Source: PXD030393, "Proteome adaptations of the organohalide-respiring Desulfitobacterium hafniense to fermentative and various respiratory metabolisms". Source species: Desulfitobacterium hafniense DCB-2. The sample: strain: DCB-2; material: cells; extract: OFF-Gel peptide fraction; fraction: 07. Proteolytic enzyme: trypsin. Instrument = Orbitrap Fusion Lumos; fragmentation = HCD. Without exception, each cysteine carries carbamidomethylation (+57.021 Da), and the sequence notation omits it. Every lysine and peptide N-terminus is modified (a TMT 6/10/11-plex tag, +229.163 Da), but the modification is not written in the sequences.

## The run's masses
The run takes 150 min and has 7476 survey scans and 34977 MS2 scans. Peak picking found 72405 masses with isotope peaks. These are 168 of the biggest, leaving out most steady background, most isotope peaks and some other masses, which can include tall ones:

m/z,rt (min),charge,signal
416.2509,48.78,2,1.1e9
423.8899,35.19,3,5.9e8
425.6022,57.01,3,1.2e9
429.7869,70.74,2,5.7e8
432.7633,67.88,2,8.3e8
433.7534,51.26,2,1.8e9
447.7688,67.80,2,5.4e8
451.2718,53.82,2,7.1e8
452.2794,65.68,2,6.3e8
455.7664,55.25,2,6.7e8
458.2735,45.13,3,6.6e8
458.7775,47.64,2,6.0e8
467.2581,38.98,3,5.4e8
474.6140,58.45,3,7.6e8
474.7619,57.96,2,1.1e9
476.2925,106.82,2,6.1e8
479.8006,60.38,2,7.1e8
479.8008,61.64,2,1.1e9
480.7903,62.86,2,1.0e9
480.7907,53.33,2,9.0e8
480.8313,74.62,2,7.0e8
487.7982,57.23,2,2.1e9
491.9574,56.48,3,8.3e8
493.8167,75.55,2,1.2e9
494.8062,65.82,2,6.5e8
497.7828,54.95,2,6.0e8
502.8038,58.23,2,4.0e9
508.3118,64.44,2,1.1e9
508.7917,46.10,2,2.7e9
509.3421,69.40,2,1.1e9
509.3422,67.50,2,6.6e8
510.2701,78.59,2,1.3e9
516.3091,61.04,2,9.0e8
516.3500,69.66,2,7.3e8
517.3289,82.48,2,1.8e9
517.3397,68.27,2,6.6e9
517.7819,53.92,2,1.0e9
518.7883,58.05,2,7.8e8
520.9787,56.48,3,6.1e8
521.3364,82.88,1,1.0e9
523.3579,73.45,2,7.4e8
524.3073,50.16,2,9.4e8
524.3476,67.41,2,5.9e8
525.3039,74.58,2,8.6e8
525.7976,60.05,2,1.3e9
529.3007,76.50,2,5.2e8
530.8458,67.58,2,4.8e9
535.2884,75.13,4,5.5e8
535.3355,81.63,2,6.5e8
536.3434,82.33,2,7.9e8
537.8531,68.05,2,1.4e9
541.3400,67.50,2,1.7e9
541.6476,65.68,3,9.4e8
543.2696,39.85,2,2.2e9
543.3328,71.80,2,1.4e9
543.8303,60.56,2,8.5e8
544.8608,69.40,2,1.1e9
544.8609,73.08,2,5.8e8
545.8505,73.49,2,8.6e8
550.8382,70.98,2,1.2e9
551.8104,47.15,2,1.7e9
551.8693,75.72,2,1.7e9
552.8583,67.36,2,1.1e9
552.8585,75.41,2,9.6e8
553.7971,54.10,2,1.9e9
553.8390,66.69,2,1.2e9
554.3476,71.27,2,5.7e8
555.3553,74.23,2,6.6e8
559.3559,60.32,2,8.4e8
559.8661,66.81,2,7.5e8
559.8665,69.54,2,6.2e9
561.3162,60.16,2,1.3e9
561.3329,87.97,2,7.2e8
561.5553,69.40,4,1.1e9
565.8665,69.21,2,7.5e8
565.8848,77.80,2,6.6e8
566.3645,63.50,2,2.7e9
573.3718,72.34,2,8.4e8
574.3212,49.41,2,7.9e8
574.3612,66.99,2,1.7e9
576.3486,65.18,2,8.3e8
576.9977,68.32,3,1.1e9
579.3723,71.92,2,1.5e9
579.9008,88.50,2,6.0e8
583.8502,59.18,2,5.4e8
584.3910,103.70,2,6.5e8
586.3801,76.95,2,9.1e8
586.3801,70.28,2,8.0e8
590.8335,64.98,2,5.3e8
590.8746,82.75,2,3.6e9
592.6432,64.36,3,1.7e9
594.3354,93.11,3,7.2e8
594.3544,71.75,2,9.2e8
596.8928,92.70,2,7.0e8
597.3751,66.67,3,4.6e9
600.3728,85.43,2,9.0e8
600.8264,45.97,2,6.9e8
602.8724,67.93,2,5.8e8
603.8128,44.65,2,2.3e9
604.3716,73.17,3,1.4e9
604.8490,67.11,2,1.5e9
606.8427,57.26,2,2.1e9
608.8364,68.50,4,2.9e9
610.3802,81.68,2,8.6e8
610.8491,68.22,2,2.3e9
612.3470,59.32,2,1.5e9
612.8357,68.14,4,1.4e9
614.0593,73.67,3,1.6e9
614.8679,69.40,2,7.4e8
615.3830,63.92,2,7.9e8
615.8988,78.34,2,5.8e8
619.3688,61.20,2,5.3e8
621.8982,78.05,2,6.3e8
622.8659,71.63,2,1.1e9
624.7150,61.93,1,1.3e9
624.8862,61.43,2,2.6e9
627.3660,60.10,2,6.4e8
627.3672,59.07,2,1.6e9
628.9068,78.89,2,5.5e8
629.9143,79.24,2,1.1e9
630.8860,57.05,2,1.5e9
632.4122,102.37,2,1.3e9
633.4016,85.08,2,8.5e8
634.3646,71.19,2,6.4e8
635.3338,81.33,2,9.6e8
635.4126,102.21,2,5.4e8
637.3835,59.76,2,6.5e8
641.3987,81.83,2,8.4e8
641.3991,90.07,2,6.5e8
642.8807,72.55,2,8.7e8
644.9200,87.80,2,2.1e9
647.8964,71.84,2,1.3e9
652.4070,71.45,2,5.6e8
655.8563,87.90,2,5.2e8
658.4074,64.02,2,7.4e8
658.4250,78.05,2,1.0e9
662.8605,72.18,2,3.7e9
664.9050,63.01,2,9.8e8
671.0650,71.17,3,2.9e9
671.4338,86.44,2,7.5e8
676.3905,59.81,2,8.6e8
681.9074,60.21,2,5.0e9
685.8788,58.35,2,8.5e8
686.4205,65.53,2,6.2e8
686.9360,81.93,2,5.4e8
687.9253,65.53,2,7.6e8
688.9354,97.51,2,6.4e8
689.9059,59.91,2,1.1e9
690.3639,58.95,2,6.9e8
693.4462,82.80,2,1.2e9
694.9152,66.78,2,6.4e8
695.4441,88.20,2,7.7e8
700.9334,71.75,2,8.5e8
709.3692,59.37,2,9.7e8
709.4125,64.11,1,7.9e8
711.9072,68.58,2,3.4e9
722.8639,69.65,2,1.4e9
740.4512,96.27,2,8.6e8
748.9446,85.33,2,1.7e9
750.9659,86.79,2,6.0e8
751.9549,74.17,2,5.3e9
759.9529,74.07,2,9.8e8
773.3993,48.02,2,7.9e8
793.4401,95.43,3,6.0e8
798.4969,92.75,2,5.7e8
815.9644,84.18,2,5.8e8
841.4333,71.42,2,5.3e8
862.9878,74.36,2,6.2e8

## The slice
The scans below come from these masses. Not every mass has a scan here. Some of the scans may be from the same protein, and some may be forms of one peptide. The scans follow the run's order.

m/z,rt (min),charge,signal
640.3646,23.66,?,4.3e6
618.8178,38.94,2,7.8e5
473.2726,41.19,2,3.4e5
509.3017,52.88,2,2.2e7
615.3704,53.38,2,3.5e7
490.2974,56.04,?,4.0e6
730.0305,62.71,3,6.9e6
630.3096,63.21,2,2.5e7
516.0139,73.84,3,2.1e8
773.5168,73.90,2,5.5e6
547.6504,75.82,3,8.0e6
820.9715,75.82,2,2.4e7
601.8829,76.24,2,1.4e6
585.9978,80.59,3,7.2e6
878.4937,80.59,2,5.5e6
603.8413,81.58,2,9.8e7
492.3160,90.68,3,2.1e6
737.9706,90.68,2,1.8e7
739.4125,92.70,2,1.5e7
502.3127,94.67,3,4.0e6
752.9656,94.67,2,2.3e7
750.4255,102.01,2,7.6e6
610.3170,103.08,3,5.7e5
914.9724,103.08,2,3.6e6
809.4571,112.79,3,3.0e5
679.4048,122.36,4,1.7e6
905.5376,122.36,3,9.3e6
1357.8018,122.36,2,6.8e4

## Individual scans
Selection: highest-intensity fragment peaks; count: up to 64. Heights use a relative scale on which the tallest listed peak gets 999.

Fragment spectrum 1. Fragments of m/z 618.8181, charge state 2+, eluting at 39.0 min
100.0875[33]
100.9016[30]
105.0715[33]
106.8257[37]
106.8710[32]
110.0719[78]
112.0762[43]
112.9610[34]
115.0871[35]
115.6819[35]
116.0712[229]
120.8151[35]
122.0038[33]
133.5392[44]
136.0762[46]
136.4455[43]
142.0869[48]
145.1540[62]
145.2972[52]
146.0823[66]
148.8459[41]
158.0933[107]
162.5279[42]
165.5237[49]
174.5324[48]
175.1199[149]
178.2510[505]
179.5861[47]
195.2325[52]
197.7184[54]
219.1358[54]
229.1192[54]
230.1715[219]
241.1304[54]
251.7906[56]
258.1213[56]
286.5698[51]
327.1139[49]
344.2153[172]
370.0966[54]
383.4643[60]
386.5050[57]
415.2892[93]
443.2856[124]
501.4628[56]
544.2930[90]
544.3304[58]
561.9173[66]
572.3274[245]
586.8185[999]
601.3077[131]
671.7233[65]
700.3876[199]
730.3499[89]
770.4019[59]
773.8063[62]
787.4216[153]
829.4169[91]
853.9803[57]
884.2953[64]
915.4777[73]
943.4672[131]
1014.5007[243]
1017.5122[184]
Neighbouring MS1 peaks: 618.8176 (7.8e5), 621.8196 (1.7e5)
Interpretation: NVEQSQM[Oxidation]R (prob. 99%)
What each peak is: parent-CH4SO++ 586.82, b_3 572.33, whole tag 230.17, b_4 700.39, b_1 344.22, b_5 787.42, y_1 175.12, y_5-CH4SO 601.31, b_2 443.29, y_1-NH3 158.09, a_2 415.29, y_7-CH4SO 829.42, y_6-CH4SO 730.35, b_6 915.48, a_3 544.33

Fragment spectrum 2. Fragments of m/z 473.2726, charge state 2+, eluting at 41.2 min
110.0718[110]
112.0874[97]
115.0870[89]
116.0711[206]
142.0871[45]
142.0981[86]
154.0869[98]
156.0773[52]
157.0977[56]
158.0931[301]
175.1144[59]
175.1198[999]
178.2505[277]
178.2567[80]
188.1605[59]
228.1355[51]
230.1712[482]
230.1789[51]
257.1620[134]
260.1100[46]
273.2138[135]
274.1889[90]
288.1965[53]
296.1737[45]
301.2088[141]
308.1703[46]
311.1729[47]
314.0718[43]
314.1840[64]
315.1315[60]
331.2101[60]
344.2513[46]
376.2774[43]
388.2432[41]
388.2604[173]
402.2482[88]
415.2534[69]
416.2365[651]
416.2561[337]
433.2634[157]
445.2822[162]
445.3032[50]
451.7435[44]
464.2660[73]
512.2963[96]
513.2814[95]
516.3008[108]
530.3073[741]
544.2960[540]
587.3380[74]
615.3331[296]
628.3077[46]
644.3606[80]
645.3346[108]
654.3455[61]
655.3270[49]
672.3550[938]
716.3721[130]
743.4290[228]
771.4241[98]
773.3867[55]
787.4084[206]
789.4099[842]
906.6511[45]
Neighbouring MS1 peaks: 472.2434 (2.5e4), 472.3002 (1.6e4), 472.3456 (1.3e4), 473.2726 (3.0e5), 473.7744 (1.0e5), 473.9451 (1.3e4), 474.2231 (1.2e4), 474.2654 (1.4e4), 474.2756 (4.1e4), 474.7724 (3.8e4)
Interpretation: ADQAGVR (prob. 99%)
What each peak is: y_1 175.12, b_5 672.36, y_5 530.31, b_2 416.24, b_3 544.30, whole tag 230.17, y_1-NH3 158.09, b_4 615.33, a_6 743.43, b_1 301.21, a_1 273.21, y_2-NH3 257.16, y_6 645.33, a_3 516.30, b_6 771.42, imm. R-NH3 112.09, y_5-NH3 513.28, y_2 274.19, y_4 402.25, a_5 644.36, a_4 587.34, parent-H2O++ 464.27, y_3-NH3 314.18, b_5-H2O 654.35, y_3 331.21, int DQA 315.13, int GV 157.10, int AGV 228.14, b_5-NH3 655.33, y_6-NH3 628.31, a_2 388.24

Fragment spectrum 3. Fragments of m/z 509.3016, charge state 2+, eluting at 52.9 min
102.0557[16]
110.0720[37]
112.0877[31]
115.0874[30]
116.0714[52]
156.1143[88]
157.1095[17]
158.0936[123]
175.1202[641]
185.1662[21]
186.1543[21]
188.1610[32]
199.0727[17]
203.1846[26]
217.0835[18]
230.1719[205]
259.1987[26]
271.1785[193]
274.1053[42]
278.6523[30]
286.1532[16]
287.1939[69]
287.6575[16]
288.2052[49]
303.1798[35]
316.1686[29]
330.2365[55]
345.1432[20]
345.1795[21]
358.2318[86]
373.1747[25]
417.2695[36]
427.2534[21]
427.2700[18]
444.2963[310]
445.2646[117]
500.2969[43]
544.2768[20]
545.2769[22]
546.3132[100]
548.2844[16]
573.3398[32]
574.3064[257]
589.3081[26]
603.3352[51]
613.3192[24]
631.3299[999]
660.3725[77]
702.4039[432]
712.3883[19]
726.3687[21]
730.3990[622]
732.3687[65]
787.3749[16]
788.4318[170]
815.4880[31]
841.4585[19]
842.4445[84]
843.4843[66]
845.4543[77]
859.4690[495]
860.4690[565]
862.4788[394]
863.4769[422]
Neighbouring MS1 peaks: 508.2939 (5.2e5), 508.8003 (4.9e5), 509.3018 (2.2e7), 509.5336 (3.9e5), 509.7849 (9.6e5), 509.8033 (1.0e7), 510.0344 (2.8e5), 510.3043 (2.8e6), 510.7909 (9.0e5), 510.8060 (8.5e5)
Interpretation: GASEGVIR (prob. 99%)
What each peak is: b_5 631.33, y_1 175.12, b_6 730.40, a_6 702.40, y_4 444.30, b_4 574.31, whole tag 230.17, y_2-NH3 271.18, y_1-NH3 158.09, b_3 445.26, a_4 546.31, b_2 358.23, y_6 660.37, b_1 287.19, b_7 843.48, a_2 330.24, a_5 603.34, y_2 288.21, parent-H2O++ 500.30, int SEG 274.11, a_3 417.27, y_5 573.34, imm. R-NH3 112.09, a_7 815.49, a_1 259.20, int SEGV 373.17, b_5-H2O 613.32, b_3-H2O 427.25, int ASEG 345.14, b_6-H2O 712.39, y_4-NH3 427.27, int SE 217.08, int SE-H2O 199.07, y_1-H2O 157.11, imm. E 102.06

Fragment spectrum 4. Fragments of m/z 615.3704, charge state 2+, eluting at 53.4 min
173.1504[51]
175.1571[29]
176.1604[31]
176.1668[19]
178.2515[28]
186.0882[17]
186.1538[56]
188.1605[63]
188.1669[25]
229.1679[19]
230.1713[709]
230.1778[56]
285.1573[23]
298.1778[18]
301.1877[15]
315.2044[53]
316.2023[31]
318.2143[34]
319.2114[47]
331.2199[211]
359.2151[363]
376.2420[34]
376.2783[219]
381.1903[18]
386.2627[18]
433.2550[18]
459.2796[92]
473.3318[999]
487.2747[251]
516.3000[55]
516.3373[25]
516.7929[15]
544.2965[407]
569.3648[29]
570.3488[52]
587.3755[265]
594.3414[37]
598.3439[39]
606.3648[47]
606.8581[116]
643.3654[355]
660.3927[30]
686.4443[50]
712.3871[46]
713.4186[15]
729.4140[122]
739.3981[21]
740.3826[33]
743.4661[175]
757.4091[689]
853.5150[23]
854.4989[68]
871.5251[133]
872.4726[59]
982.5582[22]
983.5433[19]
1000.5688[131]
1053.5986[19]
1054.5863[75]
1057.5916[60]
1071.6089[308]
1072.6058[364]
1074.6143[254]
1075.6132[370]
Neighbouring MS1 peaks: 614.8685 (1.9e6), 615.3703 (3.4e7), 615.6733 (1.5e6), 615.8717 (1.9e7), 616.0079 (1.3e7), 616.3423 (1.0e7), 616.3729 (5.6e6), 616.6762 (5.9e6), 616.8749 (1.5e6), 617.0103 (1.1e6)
Interpretation: EQGVNPK (prob. 99%)
What each peak is: y_2 473.33, whole tag 230.17, b_5 757.41, b_3 544.30, b_1 359.22, b_4 643.37, y_3 587.38, b_2 487.27, y_1 376.28, a_1 331.22, y_5 743.47, y_6 871.53, a_5 729.41, parent-NH3++ 606.86, a_2 459.28, y_6-NH3 854.50, a_3 516.30, y_3-NH3 570.35, y_4 686.44, parent-H2O++ 606.36, b_5-NH3 740.38, y_3-H2O 569.36, int QGV 285.16, b_5-H2O 739.40, int QG 186.09

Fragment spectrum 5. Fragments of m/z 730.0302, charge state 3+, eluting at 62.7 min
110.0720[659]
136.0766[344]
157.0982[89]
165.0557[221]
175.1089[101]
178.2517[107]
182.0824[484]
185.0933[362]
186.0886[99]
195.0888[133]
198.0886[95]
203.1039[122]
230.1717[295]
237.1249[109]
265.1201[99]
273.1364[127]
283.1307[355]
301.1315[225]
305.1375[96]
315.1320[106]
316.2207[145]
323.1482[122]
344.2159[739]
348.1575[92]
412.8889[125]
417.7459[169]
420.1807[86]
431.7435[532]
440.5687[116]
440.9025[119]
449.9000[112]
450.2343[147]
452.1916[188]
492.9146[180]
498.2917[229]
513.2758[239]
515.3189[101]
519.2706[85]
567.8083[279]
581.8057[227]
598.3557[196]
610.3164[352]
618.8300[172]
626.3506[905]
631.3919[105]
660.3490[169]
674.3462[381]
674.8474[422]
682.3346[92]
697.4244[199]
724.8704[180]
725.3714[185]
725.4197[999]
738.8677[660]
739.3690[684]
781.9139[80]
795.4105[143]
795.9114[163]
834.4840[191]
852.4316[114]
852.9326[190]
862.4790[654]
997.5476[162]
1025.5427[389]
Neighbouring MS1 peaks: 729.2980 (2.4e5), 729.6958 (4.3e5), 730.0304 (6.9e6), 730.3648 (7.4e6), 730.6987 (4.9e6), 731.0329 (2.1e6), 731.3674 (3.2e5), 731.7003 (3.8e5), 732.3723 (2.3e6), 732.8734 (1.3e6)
Interpretation: NPGQVHYHGQELNTTTY (prob. 99%)
What each peak is: b_5 725.42, b_4 626.35, b_1 344.22, b_11++ 13C 739.37, b_11++ 738.87, imm. H 110.07, b_6 862.48, b_6++ 431.74, y_1 182.08, b_10++ 13C 674.85, b_7 1025.54, b_10++ 674.35, int TT-H2O 185.09, y_2 283.13, b_9++ 610.32, imm. Y 136.08, whole tag 230.17, b_7++ 513.28, b_3 498.29, b_8++ 581.81, int HY 301.13, a_5 697.42, a_4 598.36, a_6 834.48, b_13++ 13C 852.93, int HGQE 452.19, b_12++ 13C 795.91, a_7 997.55, a_1 316.22, b_12++ 795.41, int HG 195.09, int HY-CO 273.14, int TT 203.10, int HGQ 323.15, b_13++ 852.43, int GQE 315.13, int TT-CO 175.11, int GQ 186.09, y_2-H2O 265.12, int PGQVHY 682.33, int PGQVH 519.27

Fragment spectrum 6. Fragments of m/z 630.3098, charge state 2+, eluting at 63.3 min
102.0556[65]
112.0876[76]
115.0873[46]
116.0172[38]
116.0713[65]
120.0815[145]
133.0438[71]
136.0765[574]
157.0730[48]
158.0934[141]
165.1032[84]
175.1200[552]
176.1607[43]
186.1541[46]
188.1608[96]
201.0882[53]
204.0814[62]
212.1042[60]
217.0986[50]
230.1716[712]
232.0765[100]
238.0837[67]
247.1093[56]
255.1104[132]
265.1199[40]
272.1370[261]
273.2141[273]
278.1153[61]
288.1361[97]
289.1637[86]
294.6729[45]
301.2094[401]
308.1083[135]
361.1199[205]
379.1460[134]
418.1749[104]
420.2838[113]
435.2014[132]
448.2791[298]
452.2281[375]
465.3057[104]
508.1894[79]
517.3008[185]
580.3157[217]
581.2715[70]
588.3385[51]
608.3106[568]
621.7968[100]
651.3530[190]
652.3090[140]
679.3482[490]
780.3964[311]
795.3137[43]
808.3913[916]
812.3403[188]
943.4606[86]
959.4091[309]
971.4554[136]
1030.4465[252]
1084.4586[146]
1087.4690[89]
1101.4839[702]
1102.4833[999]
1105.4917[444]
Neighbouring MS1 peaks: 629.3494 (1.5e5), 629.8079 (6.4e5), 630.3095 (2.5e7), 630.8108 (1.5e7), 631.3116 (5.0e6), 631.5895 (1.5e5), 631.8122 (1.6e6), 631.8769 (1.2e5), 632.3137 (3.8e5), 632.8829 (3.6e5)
Interpretation: AFCAEYNR (prob. 99%)
What each peak is: b_5 808.39, whole tag 230.17, imm. Y 136.08, b_3 608.31, y_1 175.12, b_4 679.35, b_1 301.21, y_3 452.23, a_5 780.40, y_7 959.41, b_2 448.28, a_1 273.21, y_2-NH3 272.14, a_3 580.32, int CAE 361.12, a_4 651.35, y_6 812.34, imm. F 120.08, y_1-NH3 158.09, y_5 652.31, b_6 971.46, int FC 308.11, int FCA 379.15, y_3-NH3 435.20, a_2 420.28, parent-NH3++ 621.80, int CA 232.08, y_2 289.16, a_6 943.46, int FCAE 508.19, imm. R-NH3 112.09, imm. C(cam) 133.04, y_4 581.27, imm. E 102.06, int CA-CO 204.08, int YN 278.12, int AE 201.09, y_6-NH3 795.31

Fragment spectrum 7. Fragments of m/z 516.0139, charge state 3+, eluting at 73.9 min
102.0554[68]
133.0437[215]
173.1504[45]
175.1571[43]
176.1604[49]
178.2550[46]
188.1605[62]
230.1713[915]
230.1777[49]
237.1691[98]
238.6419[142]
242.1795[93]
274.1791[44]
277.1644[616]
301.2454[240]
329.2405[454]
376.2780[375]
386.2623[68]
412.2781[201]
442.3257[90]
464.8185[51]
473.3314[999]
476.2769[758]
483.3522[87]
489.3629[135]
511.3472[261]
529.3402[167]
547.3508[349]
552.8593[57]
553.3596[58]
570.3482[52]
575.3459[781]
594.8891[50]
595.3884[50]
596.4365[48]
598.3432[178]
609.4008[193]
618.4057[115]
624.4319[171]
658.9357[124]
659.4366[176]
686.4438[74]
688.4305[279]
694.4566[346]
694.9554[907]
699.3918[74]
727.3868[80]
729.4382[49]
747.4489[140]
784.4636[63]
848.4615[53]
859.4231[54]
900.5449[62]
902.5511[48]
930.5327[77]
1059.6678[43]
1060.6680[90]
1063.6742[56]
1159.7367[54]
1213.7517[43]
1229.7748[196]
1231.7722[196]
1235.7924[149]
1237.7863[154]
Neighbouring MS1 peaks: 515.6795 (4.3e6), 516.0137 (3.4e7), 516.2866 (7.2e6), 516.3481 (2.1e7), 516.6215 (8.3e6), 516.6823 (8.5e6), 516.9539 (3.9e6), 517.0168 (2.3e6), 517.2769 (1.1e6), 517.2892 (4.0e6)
Interpretation: VLKEEIK (prob. 99%)
What each peak is: whole tag 230.17, b_1 329.24, y_1 376.28, a_1 301.25, y_6++ 609.40, b_5++ 529.34, y_4 747.45, y_2 489.36, y_3 618.41, b_2 442.33, imm. E 102.06, y_5++ 13C 553.36, y_5++ 552.86, b_4++ 464.82, y_4-H2O 729.44

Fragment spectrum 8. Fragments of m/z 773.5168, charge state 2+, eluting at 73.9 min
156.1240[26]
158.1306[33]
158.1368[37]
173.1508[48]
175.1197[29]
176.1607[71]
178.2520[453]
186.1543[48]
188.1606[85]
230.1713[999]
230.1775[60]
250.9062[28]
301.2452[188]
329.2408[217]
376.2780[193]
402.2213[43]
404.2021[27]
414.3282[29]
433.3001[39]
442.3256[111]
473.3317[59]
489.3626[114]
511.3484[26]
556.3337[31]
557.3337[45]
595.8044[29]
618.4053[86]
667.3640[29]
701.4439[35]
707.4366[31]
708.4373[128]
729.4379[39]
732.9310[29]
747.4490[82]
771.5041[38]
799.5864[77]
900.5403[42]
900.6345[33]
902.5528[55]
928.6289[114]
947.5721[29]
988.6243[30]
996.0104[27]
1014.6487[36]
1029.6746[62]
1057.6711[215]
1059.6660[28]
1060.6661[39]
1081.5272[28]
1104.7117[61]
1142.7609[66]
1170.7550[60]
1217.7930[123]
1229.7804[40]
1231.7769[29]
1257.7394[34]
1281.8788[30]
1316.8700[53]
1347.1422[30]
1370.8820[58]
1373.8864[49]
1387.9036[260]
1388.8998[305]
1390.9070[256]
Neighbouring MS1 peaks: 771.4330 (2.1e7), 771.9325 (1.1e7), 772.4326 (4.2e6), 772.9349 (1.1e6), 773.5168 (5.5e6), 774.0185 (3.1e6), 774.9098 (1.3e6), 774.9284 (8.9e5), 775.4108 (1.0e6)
The same neutral mass as scan 7, at another charge and at about the same time. Shared peaks include that scan's b_1, b_2, y_1, y_2, y_3 and y_4.
Interpretation: VLKEEIK (prob. 99%)
What each peak is: whole tag 230.17, b_1 329.24, b_5 1057.67, y_1 376.28, a_1 301.25, y_6 1217.79, y_2 489.36, b_4 928.63, b_2 442.33, y_3 618.41, y_4 747.45, b_3 799.59, a_6 1142.76, a_5 1029.67, y_5 1104.71, b_6 1170.76, y_4-H2O 729.44, a_4 900.63, a_2 414.33

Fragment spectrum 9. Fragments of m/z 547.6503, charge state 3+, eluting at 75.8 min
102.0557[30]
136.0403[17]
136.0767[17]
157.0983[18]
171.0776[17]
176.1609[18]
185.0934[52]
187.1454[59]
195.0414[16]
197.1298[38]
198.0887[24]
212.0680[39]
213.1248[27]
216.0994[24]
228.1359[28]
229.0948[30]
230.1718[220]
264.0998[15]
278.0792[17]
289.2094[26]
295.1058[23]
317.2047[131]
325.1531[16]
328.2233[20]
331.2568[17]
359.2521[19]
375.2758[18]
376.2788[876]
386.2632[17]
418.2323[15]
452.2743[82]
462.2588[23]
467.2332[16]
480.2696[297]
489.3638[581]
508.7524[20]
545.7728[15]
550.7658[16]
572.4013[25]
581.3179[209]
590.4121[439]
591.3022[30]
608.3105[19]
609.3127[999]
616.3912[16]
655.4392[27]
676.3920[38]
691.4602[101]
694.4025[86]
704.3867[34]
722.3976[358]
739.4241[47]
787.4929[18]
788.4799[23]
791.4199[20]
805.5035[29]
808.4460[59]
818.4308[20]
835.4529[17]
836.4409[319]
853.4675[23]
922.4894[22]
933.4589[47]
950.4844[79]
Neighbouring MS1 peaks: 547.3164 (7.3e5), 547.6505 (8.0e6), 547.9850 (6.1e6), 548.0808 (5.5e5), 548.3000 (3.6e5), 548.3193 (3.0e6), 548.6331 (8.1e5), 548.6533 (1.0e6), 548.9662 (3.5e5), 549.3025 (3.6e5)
Interpretation: SYELNNTTIK (prob. 99%)
What each peak is: b_3 609.31, y_1 376.28, y_2 489.36, y_3 590.41, b_4 722.40, b_5 836.44, b_2 480.27, whole tag 230.17, a_3 581.32, b_1 317.20, y_4 691.46, a_4 694.40, a_2 452.27, b_6 950.48, a_5 808.45, b_6-NH3 933.46, b_4-H2O 704.39, b_3-H2O 591.30, imm. E 102.06, int NN 229.09, y_5 805.50, int LN 228.14, a_1 289.21, y_3-H2O 572.40, int NT 216.10, int NT-H2O 198.09, b_2-H2O 462.26, y_5-NH3 788.48, a_6 922.49, b_5-H2O 818.43, y_1-NH3 359.25, y_5-H2O 787.49, imm. Y 136.08

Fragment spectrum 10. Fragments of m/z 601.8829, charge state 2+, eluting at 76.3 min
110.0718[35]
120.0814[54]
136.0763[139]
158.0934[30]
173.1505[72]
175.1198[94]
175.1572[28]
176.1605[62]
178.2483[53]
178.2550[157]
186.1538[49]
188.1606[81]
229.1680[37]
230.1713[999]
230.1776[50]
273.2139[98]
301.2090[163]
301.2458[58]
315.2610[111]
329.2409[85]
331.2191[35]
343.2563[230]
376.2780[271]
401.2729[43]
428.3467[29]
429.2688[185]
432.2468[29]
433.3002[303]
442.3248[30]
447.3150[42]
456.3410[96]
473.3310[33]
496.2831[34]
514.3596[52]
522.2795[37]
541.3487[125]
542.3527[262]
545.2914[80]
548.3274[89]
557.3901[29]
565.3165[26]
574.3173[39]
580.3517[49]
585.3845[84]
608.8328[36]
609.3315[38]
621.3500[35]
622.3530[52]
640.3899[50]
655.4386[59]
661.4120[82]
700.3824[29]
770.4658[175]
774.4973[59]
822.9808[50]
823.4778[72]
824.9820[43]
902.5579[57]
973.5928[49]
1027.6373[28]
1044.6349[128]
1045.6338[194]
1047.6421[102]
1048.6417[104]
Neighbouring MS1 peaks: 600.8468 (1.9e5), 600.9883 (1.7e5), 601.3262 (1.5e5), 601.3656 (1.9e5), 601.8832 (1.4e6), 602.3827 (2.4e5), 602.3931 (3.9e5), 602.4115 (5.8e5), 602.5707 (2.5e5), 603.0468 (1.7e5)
Interpretation: AQLLDGK (prob. 99%)
What each peak is: whole tag 230.17, y_2 433.30, y_1 376.28, b_3 542.35, b_2 429.27, b_5 770.47, b_1 301.21, a_1 273.21, y_3 548.33, y_4 661.41, y_5 774.50, b_4 655.44, y_6 902.56, a_3 514.36, a_2 401.27

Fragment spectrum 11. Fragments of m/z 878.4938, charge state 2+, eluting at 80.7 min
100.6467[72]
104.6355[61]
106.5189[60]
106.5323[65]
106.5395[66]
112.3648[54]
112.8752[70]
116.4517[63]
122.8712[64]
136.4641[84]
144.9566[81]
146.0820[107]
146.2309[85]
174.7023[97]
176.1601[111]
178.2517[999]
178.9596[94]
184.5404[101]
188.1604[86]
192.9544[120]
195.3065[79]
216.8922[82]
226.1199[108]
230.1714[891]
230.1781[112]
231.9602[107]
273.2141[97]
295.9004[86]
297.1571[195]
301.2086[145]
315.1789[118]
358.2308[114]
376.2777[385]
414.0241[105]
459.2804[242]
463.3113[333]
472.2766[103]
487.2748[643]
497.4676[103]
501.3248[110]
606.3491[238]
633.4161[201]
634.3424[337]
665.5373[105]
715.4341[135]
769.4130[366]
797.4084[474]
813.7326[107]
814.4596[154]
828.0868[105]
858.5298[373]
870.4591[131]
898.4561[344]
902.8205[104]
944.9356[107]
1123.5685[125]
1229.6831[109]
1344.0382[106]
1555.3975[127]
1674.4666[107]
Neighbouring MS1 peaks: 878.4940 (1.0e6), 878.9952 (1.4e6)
Interpretation: AGEFYTPQAVSK (prob. 99%)
What each peak is: whole tag 230.17, b_3 487.27, b_5 797.41, y_1 376.28, y_6 858.53, a_5 769.41, b_6 898.46, b_4 634.34, y_2 463.31, a_3 459.28, a_4 606.35, y_4 633.42, int PQA 297.16, b_1 301.21, a_6 870.46, b_8 1123.57, b_2 358.23, a_1 273.21

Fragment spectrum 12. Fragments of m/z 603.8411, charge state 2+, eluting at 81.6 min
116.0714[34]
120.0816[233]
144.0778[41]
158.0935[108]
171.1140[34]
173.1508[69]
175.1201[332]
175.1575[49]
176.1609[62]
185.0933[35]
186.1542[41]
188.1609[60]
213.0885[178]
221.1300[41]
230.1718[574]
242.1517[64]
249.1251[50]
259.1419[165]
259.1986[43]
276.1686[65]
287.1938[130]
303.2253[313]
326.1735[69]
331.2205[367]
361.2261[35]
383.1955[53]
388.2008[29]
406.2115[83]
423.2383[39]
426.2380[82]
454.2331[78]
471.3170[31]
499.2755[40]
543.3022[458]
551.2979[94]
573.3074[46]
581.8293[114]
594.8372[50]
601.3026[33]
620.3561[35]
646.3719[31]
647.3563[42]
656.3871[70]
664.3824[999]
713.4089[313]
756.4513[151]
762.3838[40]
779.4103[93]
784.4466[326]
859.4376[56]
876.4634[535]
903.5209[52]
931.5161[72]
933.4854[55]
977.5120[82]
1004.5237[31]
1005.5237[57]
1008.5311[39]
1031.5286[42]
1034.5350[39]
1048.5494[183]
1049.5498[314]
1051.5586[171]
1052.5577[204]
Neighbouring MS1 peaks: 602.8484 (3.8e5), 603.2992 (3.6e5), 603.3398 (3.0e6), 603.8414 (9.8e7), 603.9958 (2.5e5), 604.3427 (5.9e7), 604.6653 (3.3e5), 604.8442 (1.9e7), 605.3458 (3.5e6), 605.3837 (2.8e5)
Interpretation: TPDLGAFTR (prob. 99%)
What each peak is: y_6 664.38, whole tag 230.17, y_8 876.46, b_3 543.30, b_1 331.22, y_1 175.12, b_6 784.45, a_1 303.23, b_5 713.41, imm. F 120.08, int PD 213.09, y_2-NH3 259.14, a_6 756.45, y_1-NH3 158.09, y_5 551.30, y_7 779.41, y_3-NH3 406.21, int PDLGA 454.23, b_7 931.52, b_4 656.39, int PDL 326.17, y_2 276.17, int LGA 242.15, y_8-NH3 859.44, int PDLG 383.20, a_7 903.52, parent-H2O++ 594.84, int FT 249.13, y_6-NH3 647.36, int FT-CO 221.13, y_7-NH3 762.38, y_3 423.24, int PD-CO 185.09, int LG 171.11, int PDLGAF 601.30, y_6-H2O 646.37

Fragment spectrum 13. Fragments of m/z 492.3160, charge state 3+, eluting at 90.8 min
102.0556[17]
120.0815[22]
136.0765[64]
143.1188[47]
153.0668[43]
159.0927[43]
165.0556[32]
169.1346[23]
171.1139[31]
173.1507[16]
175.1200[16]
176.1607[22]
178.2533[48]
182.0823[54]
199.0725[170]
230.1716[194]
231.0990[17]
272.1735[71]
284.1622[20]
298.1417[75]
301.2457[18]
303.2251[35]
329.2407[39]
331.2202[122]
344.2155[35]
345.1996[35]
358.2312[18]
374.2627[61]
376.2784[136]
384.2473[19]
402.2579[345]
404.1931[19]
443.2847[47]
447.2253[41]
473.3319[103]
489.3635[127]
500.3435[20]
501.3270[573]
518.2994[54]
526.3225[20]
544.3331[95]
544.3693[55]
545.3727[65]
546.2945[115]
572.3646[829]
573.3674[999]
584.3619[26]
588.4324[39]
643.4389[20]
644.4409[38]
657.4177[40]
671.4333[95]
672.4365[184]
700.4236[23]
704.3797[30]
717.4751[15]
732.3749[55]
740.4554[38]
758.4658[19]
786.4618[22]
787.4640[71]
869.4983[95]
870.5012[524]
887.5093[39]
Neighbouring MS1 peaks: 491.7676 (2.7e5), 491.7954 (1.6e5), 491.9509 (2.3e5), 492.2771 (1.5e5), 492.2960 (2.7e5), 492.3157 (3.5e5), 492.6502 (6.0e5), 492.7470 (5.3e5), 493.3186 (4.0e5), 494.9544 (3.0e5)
Interpretation: NVTITEVIK (prob. 90%)
What each peak is: whole tag 230.17, y_1 376.28, y_2 489.36, b_6-H2O 869.50, b_3 544.33, b_2 443.28, b_4 657.42, b_6 887.51, y_3 588.43, b_5-H2O 740.46, b_1 344.22, b_3-H2O 526.32, b_5 758.47, imm. E 102.06, y_4 717.48

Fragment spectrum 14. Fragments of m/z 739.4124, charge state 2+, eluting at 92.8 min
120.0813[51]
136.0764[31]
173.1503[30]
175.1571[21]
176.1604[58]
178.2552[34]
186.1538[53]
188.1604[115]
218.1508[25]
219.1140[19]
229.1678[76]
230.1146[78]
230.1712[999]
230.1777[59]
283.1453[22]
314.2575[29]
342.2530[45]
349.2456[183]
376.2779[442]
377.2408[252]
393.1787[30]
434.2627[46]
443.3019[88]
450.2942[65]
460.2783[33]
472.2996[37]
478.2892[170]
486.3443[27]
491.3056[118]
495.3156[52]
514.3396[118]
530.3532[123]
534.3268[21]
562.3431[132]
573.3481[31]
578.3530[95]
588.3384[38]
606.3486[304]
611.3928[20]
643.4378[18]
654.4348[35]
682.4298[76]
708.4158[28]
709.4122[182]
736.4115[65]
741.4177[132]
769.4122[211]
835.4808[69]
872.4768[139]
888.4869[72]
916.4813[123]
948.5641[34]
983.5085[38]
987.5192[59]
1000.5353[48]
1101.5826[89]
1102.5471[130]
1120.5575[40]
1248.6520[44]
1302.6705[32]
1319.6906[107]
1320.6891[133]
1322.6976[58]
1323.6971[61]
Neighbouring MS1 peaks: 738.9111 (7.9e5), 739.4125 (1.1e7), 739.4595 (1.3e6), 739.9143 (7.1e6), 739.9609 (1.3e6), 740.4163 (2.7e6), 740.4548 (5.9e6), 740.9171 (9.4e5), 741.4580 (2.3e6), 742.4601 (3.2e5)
Interpretation: FTQYFADK (prob. 99%)
What each peak is: whole tag 230.17, y_1 376.28, b_3 606.35, b_1 377.24, b_4 769.41, a_1 349.25, y_4 709.41, b_2 478.29, y_5 872.48, a_4 741.42, y_3 562.34, b_7 1102.55, b_5 916.48, y_2 491.31, a_3 578.35, y_7 1101.58, int TQ 230.11, a_5 888.49, a_2 450.29, b_6 987.52, imm. F 120.08, y_6 1000.54, b_3-H2O 588.34, y_6-NH3 983.51, b_2-H2O 460.28, imm. Y 136.08, int TQY 393.18, int FA 219.11

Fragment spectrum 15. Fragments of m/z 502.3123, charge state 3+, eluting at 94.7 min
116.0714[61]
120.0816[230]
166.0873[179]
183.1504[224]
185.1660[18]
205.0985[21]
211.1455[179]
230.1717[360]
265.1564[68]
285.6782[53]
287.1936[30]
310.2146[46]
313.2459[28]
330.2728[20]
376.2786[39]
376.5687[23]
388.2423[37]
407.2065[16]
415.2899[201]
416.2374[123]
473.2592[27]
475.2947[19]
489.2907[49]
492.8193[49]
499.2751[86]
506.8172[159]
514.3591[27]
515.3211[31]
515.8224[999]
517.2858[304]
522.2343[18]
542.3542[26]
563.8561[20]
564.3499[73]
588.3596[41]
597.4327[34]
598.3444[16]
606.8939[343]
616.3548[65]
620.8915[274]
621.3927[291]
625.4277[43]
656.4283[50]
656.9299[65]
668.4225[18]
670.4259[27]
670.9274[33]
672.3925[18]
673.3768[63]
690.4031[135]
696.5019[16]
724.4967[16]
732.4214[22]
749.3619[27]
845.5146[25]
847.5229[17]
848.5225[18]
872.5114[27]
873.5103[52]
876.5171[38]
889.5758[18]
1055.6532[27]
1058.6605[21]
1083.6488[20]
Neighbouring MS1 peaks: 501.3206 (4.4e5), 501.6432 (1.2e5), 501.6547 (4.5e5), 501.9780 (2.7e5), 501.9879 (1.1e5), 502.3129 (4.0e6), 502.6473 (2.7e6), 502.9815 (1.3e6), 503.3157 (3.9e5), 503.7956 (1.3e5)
Interpretation: GETVGKPLVF (prob. 99%)
What each peak is: b_6++ 515.82, whole tag 230.17, b_3 517.29, b_8++ 13C 621.39, b_8++ 620.89, imm. F 120.08, int PL-CO 183.15, int GK 415.29, y_1 166.09, int PL 211.15, b_6-H2O++ 506.82, b_2 416.24, b_3-H2O 499.28, b_7++ 564.35, y_2 265.16, b_4 616.35, b_5 673.38, a_3 489.29, int PLV 310.21, int GKPL 625.43, a_4 588.36, a_2 388.24, b_9++ 13C 670.93, b_1 287.19, b_9++ 670.43, int VGK 514.36, y_4 475.29, y_6 889.58, b_4-H2O 598.34

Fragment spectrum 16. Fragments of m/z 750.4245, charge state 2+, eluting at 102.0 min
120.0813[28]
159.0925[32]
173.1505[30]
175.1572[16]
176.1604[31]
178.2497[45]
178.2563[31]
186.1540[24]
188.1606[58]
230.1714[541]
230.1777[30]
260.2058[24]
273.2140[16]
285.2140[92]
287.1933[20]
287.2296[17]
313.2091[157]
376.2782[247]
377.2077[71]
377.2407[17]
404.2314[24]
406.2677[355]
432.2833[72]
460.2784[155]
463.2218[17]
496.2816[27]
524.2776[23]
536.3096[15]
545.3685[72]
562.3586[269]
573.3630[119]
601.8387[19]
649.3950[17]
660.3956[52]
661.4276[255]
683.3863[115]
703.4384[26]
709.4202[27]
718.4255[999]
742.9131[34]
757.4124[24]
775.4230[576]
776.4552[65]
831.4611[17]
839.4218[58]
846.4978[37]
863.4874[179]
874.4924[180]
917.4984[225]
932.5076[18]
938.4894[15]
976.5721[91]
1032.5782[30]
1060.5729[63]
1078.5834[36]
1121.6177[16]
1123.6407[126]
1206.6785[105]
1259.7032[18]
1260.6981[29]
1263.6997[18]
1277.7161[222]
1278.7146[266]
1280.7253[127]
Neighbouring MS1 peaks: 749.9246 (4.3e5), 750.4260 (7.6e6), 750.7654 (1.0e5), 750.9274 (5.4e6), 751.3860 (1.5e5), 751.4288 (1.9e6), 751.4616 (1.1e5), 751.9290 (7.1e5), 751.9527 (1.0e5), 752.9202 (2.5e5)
Interpretation: M[Oxidation]FLSDVWK (prob. 99%)
What each peak is: parent-CH4SO++ 718.43, b_5-CH4SO 775.42, whole tag 230.17, y_2 562.36, y_3 661.43, y_1 376.28, b_6-CH4SO 874.49, y_5 863.49, b_2-CH4SO 460.28, y_7 1123.64, b_3-CH4SO 573.36, y_6 976.57, b_1 377.21, y_4 776.46, b_7-CH4SO 1060.57, b_5 839.42, b_4-CH4SO 660.40, imm. W 159.09, imm. F 120.08, a_2 496.28, b_2 524.28, int FLSD 463.22, b_6 938.49

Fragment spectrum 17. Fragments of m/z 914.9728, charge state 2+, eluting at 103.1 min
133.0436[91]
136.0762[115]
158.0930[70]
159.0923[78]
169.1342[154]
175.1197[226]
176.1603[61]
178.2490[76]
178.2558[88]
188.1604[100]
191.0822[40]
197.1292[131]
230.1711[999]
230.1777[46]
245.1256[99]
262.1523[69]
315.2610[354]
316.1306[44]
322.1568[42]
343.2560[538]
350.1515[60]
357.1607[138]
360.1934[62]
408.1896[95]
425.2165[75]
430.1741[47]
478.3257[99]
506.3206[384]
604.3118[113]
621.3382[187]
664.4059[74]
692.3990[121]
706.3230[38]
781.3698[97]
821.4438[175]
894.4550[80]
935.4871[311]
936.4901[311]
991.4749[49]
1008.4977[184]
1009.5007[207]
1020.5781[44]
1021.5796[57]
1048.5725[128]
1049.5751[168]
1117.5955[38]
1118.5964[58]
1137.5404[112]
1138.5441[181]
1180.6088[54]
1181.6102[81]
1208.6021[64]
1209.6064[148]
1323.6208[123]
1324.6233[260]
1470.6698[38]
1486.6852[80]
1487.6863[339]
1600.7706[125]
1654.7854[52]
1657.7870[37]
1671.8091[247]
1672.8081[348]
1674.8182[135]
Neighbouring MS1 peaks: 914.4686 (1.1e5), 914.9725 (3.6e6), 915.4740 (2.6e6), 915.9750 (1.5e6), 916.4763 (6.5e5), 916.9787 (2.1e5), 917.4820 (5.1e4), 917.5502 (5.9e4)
Interpretation: LYWENLCPVYSR (prob. 99%)
What each peak is: whole tag 230.17, b_1 343.26, b_2 506.32, a_1 315.26, b_5 13C 936.49, b_5 935.49, y_1 175.12, y_8 13C 1009.50, y_5 621.34, y_8 1008.50, b_4 821.44, b_6 13C 1049.58, int PV-CO 169.13, int CPV 357.16, int PV 197.13, b_6 1048.57, y_10 1323.62, b_3 692.40, imm. Y 136.08, y_5-NH3 604.31, y_9 1137.54, a_2 478.33, y_2-NH3 245.13, y_6 781.37, y_3-NH3 408.19, imm. C(cam) 133.04, y_11 1486.69, y_7 894.46, imm. W 159.09, y_3 425.22, a_3 664.41, y_1-NH3 158.09, y_2 262.15, b_7 1208.60, int PVY 360.19, int YW 350.15, a_7 1180.61, y_8-NH3 991.47, int WEN 430.17, int WE 316.13, a_6 1020.58, int YW-CO 322.16

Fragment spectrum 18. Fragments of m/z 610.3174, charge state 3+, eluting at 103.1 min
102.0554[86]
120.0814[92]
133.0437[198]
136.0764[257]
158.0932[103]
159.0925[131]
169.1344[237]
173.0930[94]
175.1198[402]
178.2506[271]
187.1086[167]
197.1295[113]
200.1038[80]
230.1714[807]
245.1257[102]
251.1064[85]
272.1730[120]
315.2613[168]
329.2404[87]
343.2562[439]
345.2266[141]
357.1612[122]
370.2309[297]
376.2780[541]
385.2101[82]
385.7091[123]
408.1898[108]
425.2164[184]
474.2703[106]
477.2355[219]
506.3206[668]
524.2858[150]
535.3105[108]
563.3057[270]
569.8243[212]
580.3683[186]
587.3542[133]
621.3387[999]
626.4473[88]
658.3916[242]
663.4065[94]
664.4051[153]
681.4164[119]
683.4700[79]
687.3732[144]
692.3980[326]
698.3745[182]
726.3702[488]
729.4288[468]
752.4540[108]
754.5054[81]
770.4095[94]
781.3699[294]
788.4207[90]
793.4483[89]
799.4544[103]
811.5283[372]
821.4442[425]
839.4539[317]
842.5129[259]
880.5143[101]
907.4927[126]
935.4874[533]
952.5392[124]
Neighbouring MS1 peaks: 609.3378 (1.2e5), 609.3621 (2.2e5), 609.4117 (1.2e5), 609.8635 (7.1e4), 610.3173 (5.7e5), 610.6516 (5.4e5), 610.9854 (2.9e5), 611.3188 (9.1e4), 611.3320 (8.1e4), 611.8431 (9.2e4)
The same neutral mass as scan 17, at another charge and at about the same time. Shared peaks include that scan's b_2, b_3, b_4, b_5, y_1, y_3, y_5 and y_6.
Interpretation: LYWENLCPVYSR (prob. 99%)
What each peak is: y_5 621.34, whole tag 230.17, b_2 506.32, b_5 935.49, b_1 343.26, b_4 821.44, y_1 175.12, b_3 692.40, y_6 781.37, imm. Y 136.08, imm. C(cam) 133.04, y_3 425.22, a_1 315.26, a_3 664.41, y_4 524.29, imm. W 159.09, a_5 907.49, int CPV 357.16, y_3-NH3 408.19, y_1-NH3 158.09, y_2-NH3 245.13, a_4 793.45, imm. E 102.06

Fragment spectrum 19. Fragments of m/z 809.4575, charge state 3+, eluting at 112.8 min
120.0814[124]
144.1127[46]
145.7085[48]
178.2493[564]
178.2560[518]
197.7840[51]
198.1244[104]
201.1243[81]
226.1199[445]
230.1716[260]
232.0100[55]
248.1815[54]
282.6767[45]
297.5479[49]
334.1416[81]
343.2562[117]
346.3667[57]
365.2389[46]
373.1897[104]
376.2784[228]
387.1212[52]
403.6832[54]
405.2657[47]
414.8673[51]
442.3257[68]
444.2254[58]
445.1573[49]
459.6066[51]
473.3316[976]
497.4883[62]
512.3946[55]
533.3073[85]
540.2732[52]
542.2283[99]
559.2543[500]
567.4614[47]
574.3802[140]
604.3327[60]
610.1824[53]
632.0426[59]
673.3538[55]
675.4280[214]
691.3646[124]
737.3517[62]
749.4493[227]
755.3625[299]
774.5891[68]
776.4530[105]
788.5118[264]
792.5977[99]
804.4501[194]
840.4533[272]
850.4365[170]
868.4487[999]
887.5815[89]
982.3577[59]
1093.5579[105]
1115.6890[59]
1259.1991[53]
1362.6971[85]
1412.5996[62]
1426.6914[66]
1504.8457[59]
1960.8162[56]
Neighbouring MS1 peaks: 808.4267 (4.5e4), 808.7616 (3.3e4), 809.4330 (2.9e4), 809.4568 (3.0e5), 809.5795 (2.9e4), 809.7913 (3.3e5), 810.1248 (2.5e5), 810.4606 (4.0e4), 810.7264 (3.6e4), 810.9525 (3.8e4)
Interpretation: YM[Oxidation]QSIPQFADIVITTPK (prob. 99%)
What each peak is: b_5 868.45, y_2 473.33, int PQFAD 559.25, int PQ 226.12, b_4 755.36, a_5 840.45, y_5 788.51, whole tag 230.17, y_1 376.28, y_4 675.43, b_5-CH4SO 804.45, b_5-H2O 850.44, y_3 574.38, imm. F 120.08, b_4-CH4SO 691.36, b_7 1093.56, int PQF 373.19, int PQ-CO 198.12, y_6 887.58, b_10-CH4SO 1362.70, int SI 201.12, int FAD 334.14, b_10 1426.69, b_4-H2O 737.35, b_3-CH4SO 604.33, y_8 1115.69, int PQFA 444.23, b_2 540.27, a_1 365.24

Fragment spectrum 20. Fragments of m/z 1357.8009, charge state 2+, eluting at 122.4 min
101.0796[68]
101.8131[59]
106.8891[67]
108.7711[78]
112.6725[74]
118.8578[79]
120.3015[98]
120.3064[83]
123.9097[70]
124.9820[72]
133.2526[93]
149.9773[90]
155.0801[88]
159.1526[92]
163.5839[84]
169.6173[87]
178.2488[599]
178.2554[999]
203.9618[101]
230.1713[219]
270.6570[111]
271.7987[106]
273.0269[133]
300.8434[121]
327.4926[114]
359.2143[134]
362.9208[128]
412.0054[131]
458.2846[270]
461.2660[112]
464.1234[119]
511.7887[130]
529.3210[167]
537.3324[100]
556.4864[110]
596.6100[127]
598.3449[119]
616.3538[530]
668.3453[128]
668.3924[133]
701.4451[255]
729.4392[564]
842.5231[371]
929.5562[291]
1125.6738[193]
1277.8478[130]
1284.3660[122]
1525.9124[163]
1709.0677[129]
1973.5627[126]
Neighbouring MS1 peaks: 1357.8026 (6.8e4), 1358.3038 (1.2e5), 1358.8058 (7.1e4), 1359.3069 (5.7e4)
Interpretation: EVASLISPVPGGVGSLTTALIM[Oxidation]K (prob. 90%)
What each peak is: b_5 729.44, b_4 616.35, b_6 842.52, b_7 929.56, b_2 458.28, a_5 701.45, whole tag 230.17, b_9 1125.67, b_3 529.32, b_1 359.21, b_4-H2O 598.34

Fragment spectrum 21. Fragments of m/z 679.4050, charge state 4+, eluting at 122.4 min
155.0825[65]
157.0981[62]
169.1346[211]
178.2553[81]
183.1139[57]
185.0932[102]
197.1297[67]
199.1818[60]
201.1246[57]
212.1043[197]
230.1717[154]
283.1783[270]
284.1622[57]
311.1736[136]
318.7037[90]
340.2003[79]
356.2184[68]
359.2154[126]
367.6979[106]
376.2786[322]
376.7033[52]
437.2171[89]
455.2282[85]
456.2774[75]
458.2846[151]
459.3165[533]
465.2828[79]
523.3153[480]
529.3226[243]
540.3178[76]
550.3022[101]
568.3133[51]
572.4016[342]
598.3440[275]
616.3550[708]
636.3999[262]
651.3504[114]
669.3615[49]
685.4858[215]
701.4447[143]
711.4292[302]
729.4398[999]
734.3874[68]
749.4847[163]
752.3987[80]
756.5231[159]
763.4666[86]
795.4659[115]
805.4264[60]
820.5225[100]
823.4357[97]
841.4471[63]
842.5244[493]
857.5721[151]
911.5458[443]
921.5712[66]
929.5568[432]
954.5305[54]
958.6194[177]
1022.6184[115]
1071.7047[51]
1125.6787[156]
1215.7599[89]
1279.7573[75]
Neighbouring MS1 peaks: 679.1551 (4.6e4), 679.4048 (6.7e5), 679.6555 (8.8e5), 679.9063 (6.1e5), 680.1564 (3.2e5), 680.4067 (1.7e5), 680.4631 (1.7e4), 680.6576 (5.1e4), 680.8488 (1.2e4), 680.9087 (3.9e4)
Same neutral mass as scan 20, at another charge and at about the same time. Shared peaks include scan 20's b_1, b_2, b_3, b_4, b_5, b_6, b_7 and b_9.
Interpretation: EVASLISPVPGGVGSLTTALIM[Oxidation]K (prob. 99%)
What each peak is: b_5 729.44, b_4 616.36, y_2-CH4SO 459.32, b_6 842.52, y_2 523.32, b_7-H2O 911.55, b_7 929.56, y_3-CH4SO 572.40, y_1 376.28, b_5-H2O 711.43, b_4-H2O 598.34, y_3 636.40, b_3 529.32, y_4-CH4SO 685.49, int PV-CO 169.13, int PGG 212.10, y_7-CH4SO 958.62, y_4 749.48, y_5-CH4SO 756.52, b_9 1125.68, whole tag 230.17, y_6-CH4SO 857.57, b_2 458.28, a_5 701.44, int VPGG 311.17, b_1 359.22, y_14++ 795.47, y_7 1022.62, int SP 185.09, y_5 820.52, y_3++ 318.70, y_10-CH4SO 1215.76, y_14-CH4SO++ 763.47, int PGGVGS 455.23, b_11 1279.76, int PV 197.13, y_6 921.57, int PG 155.08, int GV 157.10, int SPV 284.16, int SL 201.12, int SL-H2O 183.11, y_8-CH4SO 1071.70

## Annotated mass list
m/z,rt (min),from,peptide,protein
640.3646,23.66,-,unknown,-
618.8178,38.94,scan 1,NVEQSQM[Oxidation]R,site-specific DNA-methyltransferase (adenine-specific) (B8FSH9)
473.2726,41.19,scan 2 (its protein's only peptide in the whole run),ADQAGVR,Oxidoreductase anaerobic dimethyl sulfoxide reductase subunit C (B8FQ26) (rests on one peptide)
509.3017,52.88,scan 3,GASEGVIR,site-specific DNA-methyltransferase (adenine-specific) (B8FSH9)
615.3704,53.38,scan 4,EQGVNPK,folD2
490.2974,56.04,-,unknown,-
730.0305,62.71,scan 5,NPGQVHYHGQELNTTTY,site-specific DNA-methyltransferase (adenine-specific) (B8FSH9)
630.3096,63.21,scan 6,AFCAEYNR,Rhamnan synthesis F (B8FVR3)
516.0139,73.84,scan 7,VLKEEIK,folD2
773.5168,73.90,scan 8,VLKEEIK,folD2
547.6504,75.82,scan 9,SYELNNTTIK,Rhamnan synthesis F (B8FVR3)
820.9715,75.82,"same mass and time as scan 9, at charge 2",SYELNNTTIK,Rhamnan synthesis F (B8FVR3)
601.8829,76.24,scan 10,AQLLDGK,folD2
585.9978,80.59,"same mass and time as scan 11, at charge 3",AGEFYTPQAVSK,site-specific DNA-methyltransferase (adenine-specific) (B8FSH9)
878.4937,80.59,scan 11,AGEFYTPQAVSK,site-specific DNA-methyltransferase (adenine-specific) (B8FSH9)
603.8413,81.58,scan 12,TPDLGAFTR,folD2
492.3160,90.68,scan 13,NVTITEVIK,site-specific DNA-methyltransferase (adenine-specific) (B8FSH9)
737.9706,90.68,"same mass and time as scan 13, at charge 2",NVTITEVIK,site-specific DNA-methyltransferase (adenine-specific) (B8FSH9)
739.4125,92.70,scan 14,FTQYFADK,Rhamnan synthesis F (B8FVR3)
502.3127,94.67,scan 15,GETVGKPLVF,folD2
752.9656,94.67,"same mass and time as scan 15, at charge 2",GETVGKPLVF,folD2
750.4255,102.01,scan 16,M[Oxidation]FLSDVWK,Rhamnan synthesis F (B8FVR3)
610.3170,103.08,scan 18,LYWENLCPVYSR,Rhamnan synthesis F (B8FVR3)
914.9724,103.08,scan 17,LYWENLCPVYSR,Rhamnan synthesis F (B8FVR3)
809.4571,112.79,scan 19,YM[Oxidation]QSIPQFADIVITTPK,Rhamnan synthesis F (B8FVR3)
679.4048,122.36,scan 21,EVASLISPVPGGVGSLTTALIM[Oxidation]K,folD2
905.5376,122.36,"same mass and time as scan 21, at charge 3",EVASLISPVPGGVGSLTTALIM[Oxidation]K,folD2
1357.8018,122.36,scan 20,EVASLISPVPGGVGSLTTALIM[Oxidation]K,folD2

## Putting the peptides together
- Scans 1, 3, 5, 11 and 13: 5 peptides of site-specific DNA-methyltransferase (adenine-specific) (Dhaf_3954, B8FSH9). These scans cover residues 148-156, 190-201, 239-255, 266-273 and 359-366 of its 525 residues.
- Scans 4, 7, 8, 10, 12, 15, 20 and 21: 6 peptides of Bifunctional protein FolD 2 (folD2, Q24UZ7). These scans cover residues 2-8, 13-19, 27-33, 166-175, 191-199 and 248-270 of its 284 residues.
- Scans 6, 9, 14, 16, 17, 18 and 19: 6 peptides of Rhamnan synthesis F (Dhaf_4462, B8FVR3). These scans cover residues 145-164, 175-182, 220-227, 311-327 and 340-349 of its 606 residues.